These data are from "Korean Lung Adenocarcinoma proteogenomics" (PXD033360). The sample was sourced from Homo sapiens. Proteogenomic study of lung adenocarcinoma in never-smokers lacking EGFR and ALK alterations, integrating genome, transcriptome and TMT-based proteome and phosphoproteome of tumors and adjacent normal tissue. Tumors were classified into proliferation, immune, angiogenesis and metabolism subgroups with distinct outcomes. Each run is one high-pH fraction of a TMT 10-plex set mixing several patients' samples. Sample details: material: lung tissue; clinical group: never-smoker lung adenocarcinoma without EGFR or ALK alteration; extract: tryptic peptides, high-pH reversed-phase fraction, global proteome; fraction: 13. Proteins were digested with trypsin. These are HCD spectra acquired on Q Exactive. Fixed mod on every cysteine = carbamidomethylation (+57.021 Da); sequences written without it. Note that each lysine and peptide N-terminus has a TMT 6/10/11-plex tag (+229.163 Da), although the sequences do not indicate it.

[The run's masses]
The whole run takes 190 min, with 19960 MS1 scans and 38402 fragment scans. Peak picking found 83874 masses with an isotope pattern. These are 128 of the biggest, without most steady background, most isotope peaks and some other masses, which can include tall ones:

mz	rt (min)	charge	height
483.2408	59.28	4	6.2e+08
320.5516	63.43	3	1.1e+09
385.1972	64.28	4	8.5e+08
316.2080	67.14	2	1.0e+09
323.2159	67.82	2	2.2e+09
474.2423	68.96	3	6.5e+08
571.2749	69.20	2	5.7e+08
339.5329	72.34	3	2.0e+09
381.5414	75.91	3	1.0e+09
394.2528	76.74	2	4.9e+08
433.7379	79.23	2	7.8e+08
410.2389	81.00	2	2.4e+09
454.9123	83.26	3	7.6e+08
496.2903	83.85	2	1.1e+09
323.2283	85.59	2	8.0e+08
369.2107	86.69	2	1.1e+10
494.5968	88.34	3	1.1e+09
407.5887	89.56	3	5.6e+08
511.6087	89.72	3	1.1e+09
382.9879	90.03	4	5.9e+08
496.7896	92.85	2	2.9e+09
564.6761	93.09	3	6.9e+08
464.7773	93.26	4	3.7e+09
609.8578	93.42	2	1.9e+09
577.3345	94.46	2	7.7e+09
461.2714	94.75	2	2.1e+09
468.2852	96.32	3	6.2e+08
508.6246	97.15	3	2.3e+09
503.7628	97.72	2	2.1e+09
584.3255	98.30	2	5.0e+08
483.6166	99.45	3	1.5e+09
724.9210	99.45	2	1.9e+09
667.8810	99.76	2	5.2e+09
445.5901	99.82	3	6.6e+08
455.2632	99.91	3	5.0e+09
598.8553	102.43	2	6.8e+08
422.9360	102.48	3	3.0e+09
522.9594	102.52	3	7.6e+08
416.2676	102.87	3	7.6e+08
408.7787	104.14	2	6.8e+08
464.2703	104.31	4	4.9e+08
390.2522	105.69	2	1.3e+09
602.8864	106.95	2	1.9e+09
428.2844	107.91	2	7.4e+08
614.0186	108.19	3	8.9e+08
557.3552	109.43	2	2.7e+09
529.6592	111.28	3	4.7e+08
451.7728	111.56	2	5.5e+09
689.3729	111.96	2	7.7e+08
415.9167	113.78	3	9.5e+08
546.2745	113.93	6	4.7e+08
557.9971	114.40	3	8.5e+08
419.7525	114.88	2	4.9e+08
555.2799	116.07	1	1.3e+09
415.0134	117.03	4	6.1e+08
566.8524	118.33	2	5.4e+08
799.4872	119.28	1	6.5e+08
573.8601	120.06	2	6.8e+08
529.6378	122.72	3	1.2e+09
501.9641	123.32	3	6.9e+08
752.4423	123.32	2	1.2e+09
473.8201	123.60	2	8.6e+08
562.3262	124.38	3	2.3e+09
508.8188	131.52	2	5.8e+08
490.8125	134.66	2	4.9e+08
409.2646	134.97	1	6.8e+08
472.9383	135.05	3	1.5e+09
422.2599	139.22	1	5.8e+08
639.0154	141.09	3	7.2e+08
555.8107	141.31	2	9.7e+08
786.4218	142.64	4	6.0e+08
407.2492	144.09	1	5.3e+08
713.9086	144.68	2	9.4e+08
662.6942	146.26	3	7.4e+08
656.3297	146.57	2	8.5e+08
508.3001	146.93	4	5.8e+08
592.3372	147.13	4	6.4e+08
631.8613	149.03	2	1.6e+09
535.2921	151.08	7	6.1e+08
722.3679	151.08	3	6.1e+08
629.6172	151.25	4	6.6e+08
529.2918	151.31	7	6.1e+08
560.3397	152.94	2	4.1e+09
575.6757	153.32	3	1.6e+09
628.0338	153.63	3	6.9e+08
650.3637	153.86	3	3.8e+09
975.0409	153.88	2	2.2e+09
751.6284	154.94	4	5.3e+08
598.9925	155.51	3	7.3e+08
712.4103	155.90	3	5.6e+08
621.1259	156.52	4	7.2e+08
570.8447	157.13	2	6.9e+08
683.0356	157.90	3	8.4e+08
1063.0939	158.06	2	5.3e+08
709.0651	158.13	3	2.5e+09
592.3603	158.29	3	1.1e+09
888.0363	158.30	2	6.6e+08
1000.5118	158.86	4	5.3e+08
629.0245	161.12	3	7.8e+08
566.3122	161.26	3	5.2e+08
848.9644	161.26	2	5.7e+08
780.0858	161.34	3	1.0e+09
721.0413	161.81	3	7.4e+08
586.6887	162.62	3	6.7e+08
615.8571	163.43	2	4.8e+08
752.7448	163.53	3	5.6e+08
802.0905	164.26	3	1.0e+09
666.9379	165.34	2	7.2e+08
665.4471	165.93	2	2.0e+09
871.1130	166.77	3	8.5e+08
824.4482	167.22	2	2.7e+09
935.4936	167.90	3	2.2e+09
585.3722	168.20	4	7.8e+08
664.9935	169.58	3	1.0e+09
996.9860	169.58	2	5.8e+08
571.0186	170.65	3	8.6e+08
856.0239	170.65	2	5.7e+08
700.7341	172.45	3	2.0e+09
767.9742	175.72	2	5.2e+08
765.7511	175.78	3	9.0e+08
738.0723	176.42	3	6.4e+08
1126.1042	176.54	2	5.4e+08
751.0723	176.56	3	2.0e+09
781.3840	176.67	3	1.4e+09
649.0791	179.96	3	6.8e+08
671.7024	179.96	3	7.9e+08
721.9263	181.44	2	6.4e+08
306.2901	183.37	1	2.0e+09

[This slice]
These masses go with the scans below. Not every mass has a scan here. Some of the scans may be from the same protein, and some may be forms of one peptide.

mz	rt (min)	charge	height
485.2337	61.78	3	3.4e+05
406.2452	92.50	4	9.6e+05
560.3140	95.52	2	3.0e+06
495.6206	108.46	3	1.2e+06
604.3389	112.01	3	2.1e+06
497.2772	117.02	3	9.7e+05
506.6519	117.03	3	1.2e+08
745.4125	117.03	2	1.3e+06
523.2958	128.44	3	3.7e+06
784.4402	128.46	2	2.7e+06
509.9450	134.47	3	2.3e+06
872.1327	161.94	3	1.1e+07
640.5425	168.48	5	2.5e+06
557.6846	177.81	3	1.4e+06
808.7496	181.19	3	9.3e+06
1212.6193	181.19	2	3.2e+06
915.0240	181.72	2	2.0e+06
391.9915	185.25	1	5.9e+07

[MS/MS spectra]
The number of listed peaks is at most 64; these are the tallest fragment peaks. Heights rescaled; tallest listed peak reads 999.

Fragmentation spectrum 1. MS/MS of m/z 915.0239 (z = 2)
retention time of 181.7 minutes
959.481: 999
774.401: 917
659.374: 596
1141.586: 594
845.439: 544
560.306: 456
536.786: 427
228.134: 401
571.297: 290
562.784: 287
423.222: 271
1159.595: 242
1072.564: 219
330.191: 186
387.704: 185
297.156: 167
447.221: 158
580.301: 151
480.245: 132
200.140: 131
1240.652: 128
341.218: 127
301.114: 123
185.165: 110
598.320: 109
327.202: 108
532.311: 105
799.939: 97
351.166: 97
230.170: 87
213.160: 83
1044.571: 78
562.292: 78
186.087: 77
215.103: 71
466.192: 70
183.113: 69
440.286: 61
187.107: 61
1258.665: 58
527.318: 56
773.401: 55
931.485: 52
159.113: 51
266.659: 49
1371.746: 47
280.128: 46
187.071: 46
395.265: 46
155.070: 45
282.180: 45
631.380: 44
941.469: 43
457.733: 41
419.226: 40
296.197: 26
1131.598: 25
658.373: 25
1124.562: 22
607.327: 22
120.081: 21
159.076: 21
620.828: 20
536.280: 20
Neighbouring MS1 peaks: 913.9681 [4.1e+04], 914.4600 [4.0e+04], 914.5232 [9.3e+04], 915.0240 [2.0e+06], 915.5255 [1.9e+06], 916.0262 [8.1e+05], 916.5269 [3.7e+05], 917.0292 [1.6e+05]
Candidate sequences:
#1 GCIVDANLSVLNLVI: near certain, 99%
Matched peaks:
447.22  b2
560.31  b3
659.37  b4
774.40  b5
845.44  b6
959.48  b7
1072.56  b8
1159.60  b9
1258.67  b10
1371.75  b11
213.16  y2-H2O
440.29  y4-H2O
941.47  b7-H2O
1141.59  b9-H2O
1240.65  b10-H2O
419.23  a2
532.31  a3
631.38  a4
931.49  a7
1044.57  a8
1131.60  a9
159.08  int(DA-CO)
159.11  int(SV-CO)
186.09  int(AN)
187.07  int(DA)
187.11  int(SV)
200.14  int(NL-CO)
215.10  int(VD)
228.13  int(NL)
301.11  int(DAN)
327.20  int(VLN)
341.22  int(LNL)
230.17  whole tag

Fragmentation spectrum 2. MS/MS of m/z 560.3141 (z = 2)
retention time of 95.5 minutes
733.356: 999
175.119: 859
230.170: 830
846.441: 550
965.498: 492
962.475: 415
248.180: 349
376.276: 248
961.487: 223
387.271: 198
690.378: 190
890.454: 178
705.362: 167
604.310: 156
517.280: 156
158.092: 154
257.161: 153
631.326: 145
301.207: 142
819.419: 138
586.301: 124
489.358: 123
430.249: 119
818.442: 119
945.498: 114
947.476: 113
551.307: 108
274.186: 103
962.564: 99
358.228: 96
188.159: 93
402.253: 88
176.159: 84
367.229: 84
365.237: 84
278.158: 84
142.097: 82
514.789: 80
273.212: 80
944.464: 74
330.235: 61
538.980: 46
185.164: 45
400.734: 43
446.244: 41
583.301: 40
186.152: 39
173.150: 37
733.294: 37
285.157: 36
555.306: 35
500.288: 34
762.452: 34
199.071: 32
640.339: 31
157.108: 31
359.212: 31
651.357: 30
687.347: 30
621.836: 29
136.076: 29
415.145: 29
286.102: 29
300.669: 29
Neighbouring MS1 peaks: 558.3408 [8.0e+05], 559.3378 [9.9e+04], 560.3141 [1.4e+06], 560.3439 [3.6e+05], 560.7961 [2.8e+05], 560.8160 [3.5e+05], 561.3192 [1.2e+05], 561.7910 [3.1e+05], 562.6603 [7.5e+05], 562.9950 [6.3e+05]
Candidate sequences:
#1 AESSELVR: near certain, 99%
Matched peaks:
175.12  y1
274.19  y2
387.27  y3
690.38  y6
819.42  y7
301.21  b1
430.25  b2
517.28  b3
604.31  b4
733.36  b5
846.44  b6
945.50  b7
157.11  y1-H2O
158.09  y1-NH3
257.16  y2-NH3
586.30  b4-H2O
273.21  a1
402.25  a2
705.36  a5
818.44  a6
551.31  parent-H2O^2+
230.17  whole tag

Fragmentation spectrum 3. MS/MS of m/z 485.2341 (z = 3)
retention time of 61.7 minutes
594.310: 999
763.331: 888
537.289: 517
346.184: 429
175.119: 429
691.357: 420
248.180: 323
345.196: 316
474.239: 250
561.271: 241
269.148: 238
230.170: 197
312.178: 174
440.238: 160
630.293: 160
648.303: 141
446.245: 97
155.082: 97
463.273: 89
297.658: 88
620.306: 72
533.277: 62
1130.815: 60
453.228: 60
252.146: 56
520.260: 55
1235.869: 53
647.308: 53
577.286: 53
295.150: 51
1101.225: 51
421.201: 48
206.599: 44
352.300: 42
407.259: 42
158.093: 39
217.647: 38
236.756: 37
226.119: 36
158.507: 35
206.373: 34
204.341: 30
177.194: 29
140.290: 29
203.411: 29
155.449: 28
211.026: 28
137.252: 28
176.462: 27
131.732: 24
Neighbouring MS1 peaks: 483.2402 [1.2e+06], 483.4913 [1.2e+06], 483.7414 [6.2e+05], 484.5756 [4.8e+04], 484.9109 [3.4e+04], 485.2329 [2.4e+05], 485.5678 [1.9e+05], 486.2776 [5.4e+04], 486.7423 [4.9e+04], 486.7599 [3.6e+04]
Candidate sequences:
#1 DESSDPGPQHR: near certain, 99%
Matched peaks:
175.12  y1
312.18  y2
440.24  y3
537.29  y4
269.15  y4^2+
594.31  y5
297.66  y5^2+
691.36  y6
346.18  y6^2+
345.20  b1
474.24  b2
561.27  b3
648.30  b4
763.33  b5
158.09  y1-NH3
295.15  y2-NH3
520.26  y4-NH3
577.29  y5-NH3
630.29  b4-H2O
446.25  a2
533.28  a3
620.31  a4
155.08  int(PG)
226.12  int(PQ)
230.17  whole tag

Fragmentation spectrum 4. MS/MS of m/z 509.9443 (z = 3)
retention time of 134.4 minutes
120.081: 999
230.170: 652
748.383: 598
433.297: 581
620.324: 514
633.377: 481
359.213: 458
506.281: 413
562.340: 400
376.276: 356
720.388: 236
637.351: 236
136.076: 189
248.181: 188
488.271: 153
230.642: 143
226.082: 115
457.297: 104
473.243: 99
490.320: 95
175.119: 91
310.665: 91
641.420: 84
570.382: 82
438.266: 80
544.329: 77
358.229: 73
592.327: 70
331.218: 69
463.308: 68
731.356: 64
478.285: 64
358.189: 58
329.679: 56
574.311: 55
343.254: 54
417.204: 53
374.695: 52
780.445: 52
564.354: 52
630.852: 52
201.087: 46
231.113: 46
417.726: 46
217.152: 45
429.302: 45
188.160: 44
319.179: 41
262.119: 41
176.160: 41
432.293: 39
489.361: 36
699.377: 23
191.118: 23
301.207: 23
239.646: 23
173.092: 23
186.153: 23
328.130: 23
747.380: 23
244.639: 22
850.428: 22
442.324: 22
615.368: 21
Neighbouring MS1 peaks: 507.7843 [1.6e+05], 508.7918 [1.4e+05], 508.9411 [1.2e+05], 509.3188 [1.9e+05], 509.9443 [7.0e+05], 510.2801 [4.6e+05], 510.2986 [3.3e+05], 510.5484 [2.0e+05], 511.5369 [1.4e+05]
Candidate sequences:
#1 EFNQFAEGK: near certain, 99%
Matched peaks:
376.28  y1
433.30  y2
217.15  y2^2+
562.34  y3
633.38  y4
780.45  y5
359.21  b1
506.28  b2
620.32  b3
748.38  b4
544.33  y3-H2O
615.37  y4-H2O
488.27  b2-H2O
731.36  b4-NH3
331.22  a1
478.29  a2
592.33  a3
720.39  a4
173.09  int(AE-CO)
201.09  int(AE)
262.12  int(FN)
120.08  imm(F)
230.17  whole tag

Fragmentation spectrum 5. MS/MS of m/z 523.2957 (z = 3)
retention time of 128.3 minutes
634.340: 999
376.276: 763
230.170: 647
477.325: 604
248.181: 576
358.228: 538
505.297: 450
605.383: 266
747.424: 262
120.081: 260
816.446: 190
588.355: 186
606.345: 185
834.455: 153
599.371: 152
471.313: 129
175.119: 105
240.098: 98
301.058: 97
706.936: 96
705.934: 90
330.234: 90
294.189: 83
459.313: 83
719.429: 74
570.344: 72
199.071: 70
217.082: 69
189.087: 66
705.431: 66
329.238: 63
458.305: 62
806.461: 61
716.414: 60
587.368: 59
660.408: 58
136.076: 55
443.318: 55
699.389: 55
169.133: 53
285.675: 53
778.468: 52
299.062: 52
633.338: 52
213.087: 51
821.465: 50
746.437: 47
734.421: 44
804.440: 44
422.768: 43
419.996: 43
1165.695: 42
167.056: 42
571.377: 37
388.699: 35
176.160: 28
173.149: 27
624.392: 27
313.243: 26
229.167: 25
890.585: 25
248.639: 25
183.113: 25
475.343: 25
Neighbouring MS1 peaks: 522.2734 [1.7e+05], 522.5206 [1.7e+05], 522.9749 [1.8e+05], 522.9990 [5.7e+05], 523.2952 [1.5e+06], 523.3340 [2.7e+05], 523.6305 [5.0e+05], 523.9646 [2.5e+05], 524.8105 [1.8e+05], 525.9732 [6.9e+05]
Candidate sequences:
#1 QFELSEQTK: near certain, 99%
Matched peaks:
376.28  y1
477.33  y2
605.38  y3
734.42  y4
358.23  b1
505.30  b2
634.34  b3
747.42  b4
834.46  b5
459.31  y2-H2O
587.37  y3-H2O
588.36  y3-NH3
294.19  y3-H2O^2+
716.41  y4-H2O
816.45  b5-H2O
330.23  a1
606.35  a3
719.43  a4
806.46  a5
189.09  int(SE-CO)
199.07  int(SE-H2O)
217.08  int(SE)
120.08  imm(F)
230.17  whole tag

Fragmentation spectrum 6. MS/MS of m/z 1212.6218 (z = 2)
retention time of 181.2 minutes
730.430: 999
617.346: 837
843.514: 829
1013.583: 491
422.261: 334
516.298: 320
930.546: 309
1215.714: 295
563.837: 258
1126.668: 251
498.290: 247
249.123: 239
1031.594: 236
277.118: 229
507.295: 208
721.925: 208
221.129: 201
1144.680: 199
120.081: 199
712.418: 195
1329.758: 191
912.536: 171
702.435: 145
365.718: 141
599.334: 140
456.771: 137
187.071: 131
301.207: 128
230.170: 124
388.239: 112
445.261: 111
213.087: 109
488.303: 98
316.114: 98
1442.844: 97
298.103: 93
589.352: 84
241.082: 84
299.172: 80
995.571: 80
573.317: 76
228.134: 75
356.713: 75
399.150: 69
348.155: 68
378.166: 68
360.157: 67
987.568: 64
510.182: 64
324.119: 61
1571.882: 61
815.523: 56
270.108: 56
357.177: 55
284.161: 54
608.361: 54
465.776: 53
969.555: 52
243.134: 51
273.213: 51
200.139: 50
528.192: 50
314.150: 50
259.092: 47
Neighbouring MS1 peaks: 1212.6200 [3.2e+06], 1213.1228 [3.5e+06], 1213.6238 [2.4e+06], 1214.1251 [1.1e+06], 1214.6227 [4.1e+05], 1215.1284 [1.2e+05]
Candidate sequences:
#1 ASGATILSTLANLEGEETFEAA: near certain, 99%
Matched peaks:
301.21  b1
388.24  b2
445.26  b3
516.30  b4
617.35  b5
730.43  b6
843.51  b7
930.55  b8
1031.59  b9
1144.68  b10
1215.71  b11
1329.76  b12
1442.84  b13
1571.88  b14
498.29  b4-H2O
599.33  b5-H2O
712.42  b6-H2O
912.54  b8-H2O
1013.58  b9-H2O
1126.67  b10-H2O
273.21  a1
488.30  a4
589.35  a5
702.44  a6
815.52  a7
187.07  int(EG)
200.14  int(NL-CO)
221.13  int(TF-CO)
228.13  int(NL)
241.08  int(EE-H2O)
243.13  int(LE)
249.12  int(TF)
259.09  int(EE)
277.12  int(FE)
298.10  int(EGE-H2O)
299.17  int(LAN)
316.11  int(EGE)
348.16  int(FEA)
357.18  int(NLE)
360.16  int(ETF-H2O)
378.17  int(ETF)
120.08  imm(F)
230.17  whole tag

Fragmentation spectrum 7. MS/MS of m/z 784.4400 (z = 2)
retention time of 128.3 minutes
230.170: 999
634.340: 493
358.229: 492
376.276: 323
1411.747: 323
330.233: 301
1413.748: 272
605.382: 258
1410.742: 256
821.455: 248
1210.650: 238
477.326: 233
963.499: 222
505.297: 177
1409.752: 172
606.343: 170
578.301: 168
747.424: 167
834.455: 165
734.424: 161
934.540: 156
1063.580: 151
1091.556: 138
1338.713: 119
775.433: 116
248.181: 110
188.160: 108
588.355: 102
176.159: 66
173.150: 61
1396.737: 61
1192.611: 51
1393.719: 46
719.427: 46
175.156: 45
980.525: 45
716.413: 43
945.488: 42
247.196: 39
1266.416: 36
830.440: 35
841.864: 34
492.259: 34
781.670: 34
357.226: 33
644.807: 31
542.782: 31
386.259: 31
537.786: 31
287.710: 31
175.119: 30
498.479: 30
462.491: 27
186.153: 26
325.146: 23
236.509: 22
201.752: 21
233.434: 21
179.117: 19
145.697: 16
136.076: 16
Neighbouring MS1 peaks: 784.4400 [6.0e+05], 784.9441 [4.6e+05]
Same neutral mass as scan 5, at another charge and at about the same time. Shared peaks include that scan's b2, b3, b4, b5, y1, y2, y3 and y4.
Candidate sequences:
#1 QFELSEQTK: near certain, 99%
Matched peaks:
376.28  y1
477.33  y2
605.38  y3
734.42  y4
821.46  y5
934.54  y6
1063.58  y7
1210.65  y8
358.23  b1
505.30  b2
634.34  b3
747.42  b4
834.46  b5
963.50  b6
1091.56  b7
1192.61  b8
588.36  y3-NH3
716.41  y4-H2O
945.49  b6-H2O
330.23  a1
606.34  a3
719.43  a4
775.43  parent-H2O^2+
230.17  whole tag

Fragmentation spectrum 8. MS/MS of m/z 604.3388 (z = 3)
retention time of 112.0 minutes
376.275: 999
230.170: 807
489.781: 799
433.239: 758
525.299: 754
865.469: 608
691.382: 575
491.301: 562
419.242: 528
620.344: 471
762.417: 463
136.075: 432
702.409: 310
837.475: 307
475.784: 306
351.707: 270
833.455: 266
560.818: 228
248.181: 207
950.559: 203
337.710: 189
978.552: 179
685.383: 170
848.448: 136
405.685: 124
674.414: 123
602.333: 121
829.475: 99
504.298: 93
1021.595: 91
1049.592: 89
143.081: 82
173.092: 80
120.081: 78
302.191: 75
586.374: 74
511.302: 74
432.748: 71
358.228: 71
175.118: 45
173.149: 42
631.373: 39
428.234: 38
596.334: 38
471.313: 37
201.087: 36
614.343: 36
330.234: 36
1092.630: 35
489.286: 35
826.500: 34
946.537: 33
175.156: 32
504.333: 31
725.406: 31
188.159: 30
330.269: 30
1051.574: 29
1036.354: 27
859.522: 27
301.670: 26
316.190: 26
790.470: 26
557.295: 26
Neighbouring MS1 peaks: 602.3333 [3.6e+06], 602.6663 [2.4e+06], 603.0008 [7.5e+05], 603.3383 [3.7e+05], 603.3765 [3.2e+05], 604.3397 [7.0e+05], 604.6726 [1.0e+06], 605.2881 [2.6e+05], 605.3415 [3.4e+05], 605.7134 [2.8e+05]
Candidate sequences:
#1 RASSAYLAAAEDK: near certain, 99%
Matched peaks:
376.28  y1
491.30  y2
620.34  y3
691.38  y4
762.42  y5
833.46  y6
946.54  y7
631.37  b4
316.19  b4^2+
702.41  b5
351.71  b5^2+
865.47  b6
433.24  b6^2+
978.55  b7
489.78  b7^2+
1049.59  b8
525.30  b8^2+
560.82  b9^2+
596.33  b10^2+
602.33  y3-H2O
301.67  y3-H2O^2+
614.34  b4-NH3
685.38  b5-NH3
848.45  b6-NH3
674.41  a5
837.48  a6
950.56  a7
1021.60  a8
143.08  int(AA)
173.09  int(AE-CO)
201.09  int(AE)
136.08  imm(Y)
230.17  whole tag

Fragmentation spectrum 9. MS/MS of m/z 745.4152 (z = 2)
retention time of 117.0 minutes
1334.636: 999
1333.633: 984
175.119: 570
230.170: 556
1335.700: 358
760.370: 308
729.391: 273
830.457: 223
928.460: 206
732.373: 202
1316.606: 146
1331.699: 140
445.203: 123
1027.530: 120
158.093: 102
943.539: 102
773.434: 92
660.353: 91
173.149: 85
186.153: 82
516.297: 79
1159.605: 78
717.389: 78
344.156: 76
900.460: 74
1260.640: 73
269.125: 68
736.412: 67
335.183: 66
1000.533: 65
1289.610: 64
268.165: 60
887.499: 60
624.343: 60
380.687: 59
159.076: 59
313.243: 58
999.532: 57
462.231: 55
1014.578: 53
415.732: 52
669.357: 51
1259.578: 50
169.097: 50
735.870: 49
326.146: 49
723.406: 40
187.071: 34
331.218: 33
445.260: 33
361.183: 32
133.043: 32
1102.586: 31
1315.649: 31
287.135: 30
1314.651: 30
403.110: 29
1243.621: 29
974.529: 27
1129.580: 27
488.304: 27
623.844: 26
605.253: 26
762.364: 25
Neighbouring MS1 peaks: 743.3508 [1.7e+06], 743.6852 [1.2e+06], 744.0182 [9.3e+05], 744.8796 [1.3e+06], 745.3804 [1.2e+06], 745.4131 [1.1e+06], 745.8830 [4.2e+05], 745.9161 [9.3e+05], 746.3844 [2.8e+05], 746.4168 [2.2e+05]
Candidate sequences:
#1 TGGASGLGLATAER: near certain, 99%
Matched peaks:
175.12  y1
717.39  y7
887.50  y9
974.53  y10
1102.59  y12
1159.61  y13
331.22  b1
445.26  b3
516.30  b4
660.35  b6
773.43  b7
830.46  b8
943.54  b9
1014.58  b10
158.09  y1-NH3
287.14  y2-NH3
488.30  a4
736.41  parent-H2O^2+
230.17  whole tag

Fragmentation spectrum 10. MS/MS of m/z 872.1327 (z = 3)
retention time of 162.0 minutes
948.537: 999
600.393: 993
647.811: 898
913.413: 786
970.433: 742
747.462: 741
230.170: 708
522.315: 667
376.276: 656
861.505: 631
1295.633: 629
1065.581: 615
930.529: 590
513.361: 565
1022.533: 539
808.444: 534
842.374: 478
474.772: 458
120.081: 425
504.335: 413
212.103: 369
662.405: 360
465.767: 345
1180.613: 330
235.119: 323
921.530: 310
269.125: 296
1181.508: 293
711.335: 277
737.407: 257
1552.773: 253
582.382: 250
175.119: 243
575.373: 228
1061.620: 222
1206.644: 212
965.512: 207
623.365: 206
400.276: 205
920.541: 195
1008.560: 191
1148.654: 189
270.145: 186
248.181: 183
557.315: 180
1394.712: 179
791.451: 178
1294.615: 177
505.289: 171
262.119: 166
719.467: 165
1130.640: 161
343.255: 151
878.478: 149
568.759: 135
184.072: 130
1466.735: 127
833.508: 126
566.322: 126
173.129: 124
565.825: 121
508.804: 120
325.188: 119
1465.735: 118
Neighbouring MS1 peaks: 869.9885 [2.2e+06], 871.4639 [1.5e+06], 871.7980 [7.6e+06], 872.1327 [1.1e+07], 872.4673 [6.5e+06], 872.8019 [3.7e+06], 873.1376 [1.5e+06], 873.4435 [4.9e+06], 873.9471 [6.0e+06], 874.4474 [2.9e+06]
Candidate sequences:
#1 LGLSFNSISAVDN[+0.9840]GSLANTPHLR via the M+1 peak: very likely, 90%
Matched peaks:
175.12  y1
522.32  y4
623.37  y5
737.41  y6
808.44  y7
921.53  y8
1008.56  y9
1065.58  y10
1180.61  y11
1295.63  y12
1394.71  y13
1465.74  y14
1552.77  y15
343.26  b1
400.28  b2
513.36  b3
600.39  b4
747.46  b5
861.51  b6
948.54  b7
1061.62  b8
1148.65  b9
505.29  y4-NH3
582.38  b4-H2O
930.53  b7-H2O
1130.64  b9-H2O
719.47  a5
833.51  a6
920.54  a7
235.12  int(PH)
262.12  int(FN)
120.08  imm(F)
230.17  whole tag
1466.74  y14 iso1

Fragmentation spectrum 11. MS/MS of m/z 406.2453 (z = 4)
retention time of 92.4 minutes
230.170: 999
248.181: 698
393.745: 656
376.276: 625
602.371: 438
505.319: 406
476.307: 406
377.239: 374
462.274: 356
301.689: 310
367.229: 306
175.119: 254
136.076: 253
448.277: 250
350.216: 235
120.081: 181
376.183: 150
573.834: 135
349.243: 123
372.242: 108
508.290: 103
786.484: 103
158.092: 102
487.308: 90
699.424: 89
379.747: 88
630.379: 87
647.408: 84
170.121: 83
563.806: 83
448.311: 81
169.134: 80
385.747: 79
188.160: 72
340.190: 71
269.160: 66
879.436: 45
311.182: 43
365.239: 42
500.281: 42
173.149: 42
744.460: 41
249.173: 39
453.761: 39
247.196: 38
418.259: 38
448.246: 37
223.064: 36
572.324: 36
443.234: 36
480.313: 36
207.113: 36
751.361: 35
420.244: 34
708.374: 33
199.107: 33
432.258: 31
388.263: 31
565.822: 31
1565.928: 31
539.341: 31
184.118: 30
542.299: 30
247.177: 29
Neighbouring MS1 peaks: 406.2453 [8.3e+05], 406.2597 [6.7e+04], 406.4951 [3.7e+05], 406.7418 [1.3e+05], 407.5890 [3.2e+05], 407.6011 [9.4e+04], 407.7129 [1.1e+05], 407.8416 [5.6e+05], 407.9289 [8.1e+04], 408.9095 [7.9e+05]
Candidate sequences:
#1 FVPGRHPPEK: near certain, 99%
Matched peaks:
376.28  y1
505.32  y2
602.37  y3
301.69  y3^2+
699.42  y4
350.22  y4^2+
573.83  y8^2+
377.24  b1
476.31  b2
630.38  b4
786.48  b5
393.75  b5^2+
462.27  b6^2+
487.31  y2-H2O
453.76  b6-NH3^2+
349.24  a1
448.31  a2
311.18  int(PGR)
120.08  imm(F)
230.17  whole tag

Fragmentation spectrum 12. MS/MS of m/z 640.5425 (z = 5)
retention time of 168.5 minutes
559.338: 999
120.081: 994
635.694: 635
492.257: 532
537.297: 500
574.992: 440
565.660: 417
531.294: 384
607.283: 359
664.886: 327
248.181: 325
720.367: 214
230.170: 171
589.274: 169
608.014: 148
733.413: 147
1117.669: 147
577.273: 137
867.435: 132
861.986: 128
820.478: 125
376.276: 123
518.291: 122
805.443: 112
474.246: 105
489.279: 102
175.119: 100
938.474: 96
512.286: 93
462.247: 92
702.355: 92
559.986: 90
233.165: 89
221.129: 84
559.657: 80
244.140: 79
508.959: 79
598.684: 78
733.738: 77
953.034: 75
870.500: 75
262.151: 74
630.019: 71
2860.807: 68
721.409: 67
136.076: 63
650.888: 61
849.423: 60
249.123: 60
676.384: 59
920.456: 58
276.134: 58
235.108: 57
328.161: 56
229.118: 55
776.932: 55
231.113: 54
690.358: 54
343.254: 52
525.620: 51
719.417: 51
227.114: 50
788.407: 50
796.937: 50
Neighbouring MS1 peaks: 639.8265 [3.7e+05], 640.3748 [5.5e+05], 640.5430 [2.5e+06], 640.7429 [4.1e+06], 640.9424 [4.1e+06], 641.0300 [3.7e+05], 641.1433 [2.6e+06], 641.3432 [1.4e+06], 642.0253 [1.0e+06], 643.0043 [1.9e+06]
Candidate sequences: none found

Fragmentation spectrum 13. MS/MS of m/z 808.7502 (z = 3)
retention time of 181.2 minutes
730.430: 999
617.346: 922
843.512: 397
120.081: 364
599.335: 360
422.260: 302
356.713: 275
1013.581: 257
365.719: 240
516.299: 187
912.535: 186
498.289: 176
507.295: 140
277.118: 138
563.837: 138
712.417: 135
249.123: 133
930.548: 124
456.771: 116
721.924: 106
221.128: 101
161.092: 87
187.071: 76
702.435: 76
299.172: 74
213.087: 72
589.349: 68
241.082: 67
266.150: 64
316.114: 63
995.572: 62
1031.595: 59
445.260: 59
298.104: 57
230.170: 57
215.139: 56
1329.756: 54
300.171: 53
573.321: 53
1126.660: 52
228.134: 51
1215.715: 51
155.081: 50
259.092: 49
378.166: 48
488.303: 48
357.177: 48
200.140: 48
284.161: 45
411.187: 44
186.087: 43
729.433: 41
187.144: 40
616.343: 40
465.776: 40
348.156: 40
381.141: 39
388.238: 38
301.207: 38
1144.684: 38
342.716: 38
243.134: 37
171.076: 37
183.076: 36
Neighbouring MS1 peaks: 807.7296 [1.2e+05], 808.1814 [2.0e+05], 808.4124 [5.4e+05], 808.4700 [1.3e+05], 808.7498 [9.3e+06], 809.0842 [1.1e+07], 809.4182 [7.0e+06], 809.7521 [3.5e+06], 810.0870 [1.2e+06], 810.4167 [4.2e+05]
Same neutral mass as scan 6, in a different charge state and at about the same time. Shared peaks include that scan's b5, b6, b7, b8, b9, b10, b11 and b12.
Candidate sequences:
#1 ASGATILSTLANLEGEETFEAA: near certain, 99%
Matched peaks:
161.09  y2
301.21  b1
388.24  b2
445.26  b3
516.30  b4
617.35  b5
730.43  b6
843.51  b7
930.55  b8
1031.60  b9
1144.68  b10
1215.72  b11
1329.76  b12
498.29  b4-H2O
599.34  b5-H2O
712.42  b6-H2O
912.54  b8-H2O
1013.58  b9-H2O
1126.66  b10-H2O
488.30  a4
589.35  a5
702.44  a6
186.09  int(AN)
187.07  int(EG)
187.14  int(TI-CO)
200.14  int(NL-CO)
215.14  int(TI)
221.13  int(TF-CO)
228.13  int(NL)
241.08  int(EE-H2O)
243.13  int(LE)
249.12  int(TF)
259.09  int(EE)
277.12  int(FE)
298.10  int(EGE-H2O)
299.17  int(LAN)
316.11  int(EGE)
348.16  int(FEA)
357.18  int(NLE)
378.17  int(ETF)
120.08  imm(F)
230.17  whole tag

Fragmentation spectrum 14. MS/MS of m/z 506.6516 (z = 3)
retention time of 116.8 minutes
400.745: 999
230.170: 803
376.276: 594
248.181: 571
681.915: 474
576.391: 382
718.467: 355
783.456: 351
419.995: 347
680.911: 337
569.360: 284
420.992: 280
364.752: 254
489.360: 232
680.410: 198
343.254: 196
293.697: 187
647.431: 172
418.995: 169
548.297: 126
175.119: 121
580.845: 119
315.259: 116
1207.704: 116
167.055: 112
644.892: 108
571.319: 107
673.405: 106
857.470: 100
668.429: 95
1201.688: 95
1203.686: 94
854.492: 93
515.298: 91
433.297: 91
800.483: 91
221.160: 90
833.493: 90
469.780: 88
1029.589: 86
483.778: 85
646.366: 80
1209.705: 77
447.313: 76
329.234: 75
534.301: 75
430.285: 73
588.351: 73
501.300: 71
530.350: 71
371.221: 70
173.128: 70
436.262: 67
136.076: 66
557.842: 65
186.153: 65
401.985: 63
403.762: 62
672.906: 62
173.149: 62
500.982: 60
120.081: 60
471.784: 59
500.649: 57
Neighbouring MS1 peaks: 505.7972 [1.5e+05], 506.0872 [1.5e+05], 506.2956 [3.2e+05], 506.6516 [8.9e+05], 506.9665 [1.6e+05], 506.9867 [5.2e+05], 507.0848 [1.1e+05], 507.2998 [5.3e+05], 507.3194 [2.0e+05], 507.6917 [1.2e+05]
Candidate sequences:
#1 ISRVDAASLK: near certain, 99%
Matched peaks:
376.28  y1
489.36  y2
576.39  y3
647.43  y4
718.47  y5
833.49  y6
588.35  y9^2+
343.25  b1
430.29  b2
293.70  b3^2+
800.48  b5
400.75  b5^2+
436.26  b6^2+
471.78  b7^2+
1029.59  b8
515.30  b8^2+
569.36  b3-NH3
668.43  b4-NH3
783.46  b5-NH3
854.49  b6-NH3
315.26  a1
500.65  parent-H2O^3+
230.17  whole tag
500.98  parent-H2O^3+ iso1

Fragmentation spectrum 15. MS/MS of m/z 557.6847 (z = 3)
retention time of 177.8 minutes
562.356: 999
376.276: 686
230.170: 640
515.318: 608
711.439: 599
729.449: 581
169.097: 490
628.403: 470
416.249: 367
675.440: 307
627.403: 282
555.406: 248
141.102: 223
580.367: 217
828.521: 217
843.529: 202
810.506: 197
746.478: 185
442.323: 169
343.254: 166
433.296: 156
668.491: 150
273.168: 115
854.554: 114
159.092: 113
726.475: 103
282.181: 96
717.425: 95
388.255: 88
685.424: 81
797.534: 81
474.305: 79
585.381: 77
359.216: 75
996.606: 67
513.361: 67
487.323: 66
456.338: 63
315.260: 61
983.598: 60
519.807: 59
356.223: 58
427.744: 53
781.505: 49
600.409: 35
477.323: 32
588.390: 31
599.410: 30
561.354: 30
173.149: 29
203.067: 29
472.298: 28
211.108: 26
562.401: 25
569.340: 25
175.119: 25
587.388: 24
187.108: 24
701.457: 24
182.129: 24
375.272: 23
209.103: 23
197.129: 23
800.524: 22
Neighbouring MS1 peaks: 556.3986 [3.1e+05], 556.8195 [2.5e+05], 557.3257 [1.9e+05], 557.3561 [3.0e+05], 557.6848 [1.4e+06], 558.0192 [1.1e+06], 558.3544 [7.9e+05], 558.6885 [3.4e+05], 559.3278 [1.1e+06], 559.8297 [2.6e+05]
Candidate sequences:
#1 WVLTVPAIWK: very likely, 85%
#2 WVITVPAIWK: long shot, 10%
Matched peaks (best match):
376.28  y1
562.36  y2
675.44  y3
746.48  y4
843.53  y5
416.25  b1
515.32  b2
628.40  b3
729.45  b4
828.52  b5
996.61  b7
273.17  y2-NH3^2+
711.44  b4-H2O
810.51  b5-H2O
388.26  a1
487.32  a2
600.41  a3
701.46  a4
800.52  a5
141.10  int(PA-CO)
169.10  int(PA)
197.13  int(VP)
282.18  int(PAI)
159.09  imm(W)
230.17  whole tag

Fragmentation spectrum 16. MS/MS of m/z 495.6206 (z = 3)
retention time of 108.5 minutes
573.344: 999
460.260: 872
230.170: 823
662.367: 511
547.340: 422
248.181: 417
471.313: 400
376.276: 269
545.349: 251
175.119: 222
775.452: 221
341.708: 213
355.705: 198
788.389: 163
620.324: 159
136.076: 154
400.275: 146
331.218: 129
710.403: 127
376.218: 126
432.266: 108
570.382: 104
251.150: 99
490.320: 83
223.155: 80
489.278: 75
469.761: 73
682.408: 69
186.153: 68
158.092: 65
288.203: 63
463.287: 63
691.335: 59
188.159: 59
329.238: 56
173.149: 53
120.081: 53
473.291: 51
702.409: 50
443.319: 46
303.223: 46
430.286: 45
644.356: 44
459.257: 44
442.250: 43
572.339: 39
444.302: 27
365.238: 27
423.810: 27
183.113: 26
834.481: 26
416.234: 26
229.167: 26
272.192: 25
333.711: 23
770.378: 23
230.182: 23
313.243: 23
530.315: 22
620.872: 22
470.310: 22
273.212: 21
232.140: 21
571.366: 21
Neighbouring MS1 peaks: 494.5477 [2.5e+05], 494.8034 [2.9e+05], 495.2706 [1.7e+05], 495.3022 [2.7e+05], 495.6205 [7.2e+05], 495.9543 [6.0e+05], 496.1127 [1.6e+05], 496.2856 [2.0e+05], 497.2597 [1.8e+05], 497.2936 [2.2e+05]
Candidate sequences:
#1 TELHLDGNK: near certain, 99%
Matched peaks:
376.28  y1
490.32  y2
547.34  y3
662.37  y4
775.45  y5
331.22  b1
460.26  b2
573.34  b3
710.40  b4
355.71  b4^2+
469.76  b6^2+
473.29  y2-NH3
530.32  y3-NH3
644.36  y4-H2O
442.25  b2-H2O
303.22  a1
432.27  a2
545.35  a3
682.41  a4
223.16  int(LH-CO)
251.15  int(LH)
230.17  whole tag

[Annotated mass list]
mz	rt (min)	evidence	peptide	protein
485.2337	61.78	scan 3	DESSDPGPQHR	P4HTM
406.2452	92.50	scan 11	FVPGRHPPEK	HSPA12B
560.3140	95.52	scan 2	AESSELVR	P4HTM
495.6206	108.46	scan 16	TELHLDGNK	DCN
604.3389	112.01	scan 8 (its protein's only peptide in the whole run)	RASSAYLAAAEDK	TBC1D2 (rests on one peptide)
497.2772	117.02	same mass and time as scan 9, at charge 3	TGGASGLGLATAER	HSD17B10
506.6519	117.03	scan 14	ISRVDAASLK	DCN
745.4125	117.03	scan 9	TGGASGLGLATAER	HSD17B10
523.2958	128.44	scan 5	QFELSEQTK	TATDN1
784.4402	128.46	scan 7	QFELSEQTK	TATDN1
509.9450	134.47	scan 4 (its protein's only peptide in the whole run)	EFNQFAEGK	DYSF (rests on one peptide)
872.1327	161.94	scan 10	LGLSFNSISAVDN[+0.9840]GSLANTPHLR via the M+1 peak	DCN
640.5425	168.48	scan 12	not assigned	-
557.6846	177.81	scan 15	WVLTVPAIWK	HSPA12B (or a close relative)
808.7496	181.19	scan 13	ASGATILSTLANLEGEETFEAA	TCP1
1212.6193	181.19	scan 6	ASGATILSTLANLEGEETFEAA	TCP1
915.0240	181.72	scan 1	GCIVDANLSVLNLVI	RPS6
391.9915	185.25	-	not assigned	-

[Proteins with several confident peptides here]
- Scans 2 and 3: 2 peptides of Transmembrane prolyl 4-hydroxylase (P4HTM, Q9NXG6). These scans cover residues 88-98 and 266-273 of its 502 residues.
- Scans 10, 14 and 16: 3 peptides of Decorin (DCN, P07585). These scans cover residues 224-242 and 250-272 of its 359 residues.
- Scans 11 and 15: 2 peptides of Heat shock 70 kDa protein 12B (HSPA12B, Q96MM6). These scans cover residues 203-212 and 551-560 of its 686 residues. 1 of the peptides could also come from a close relative.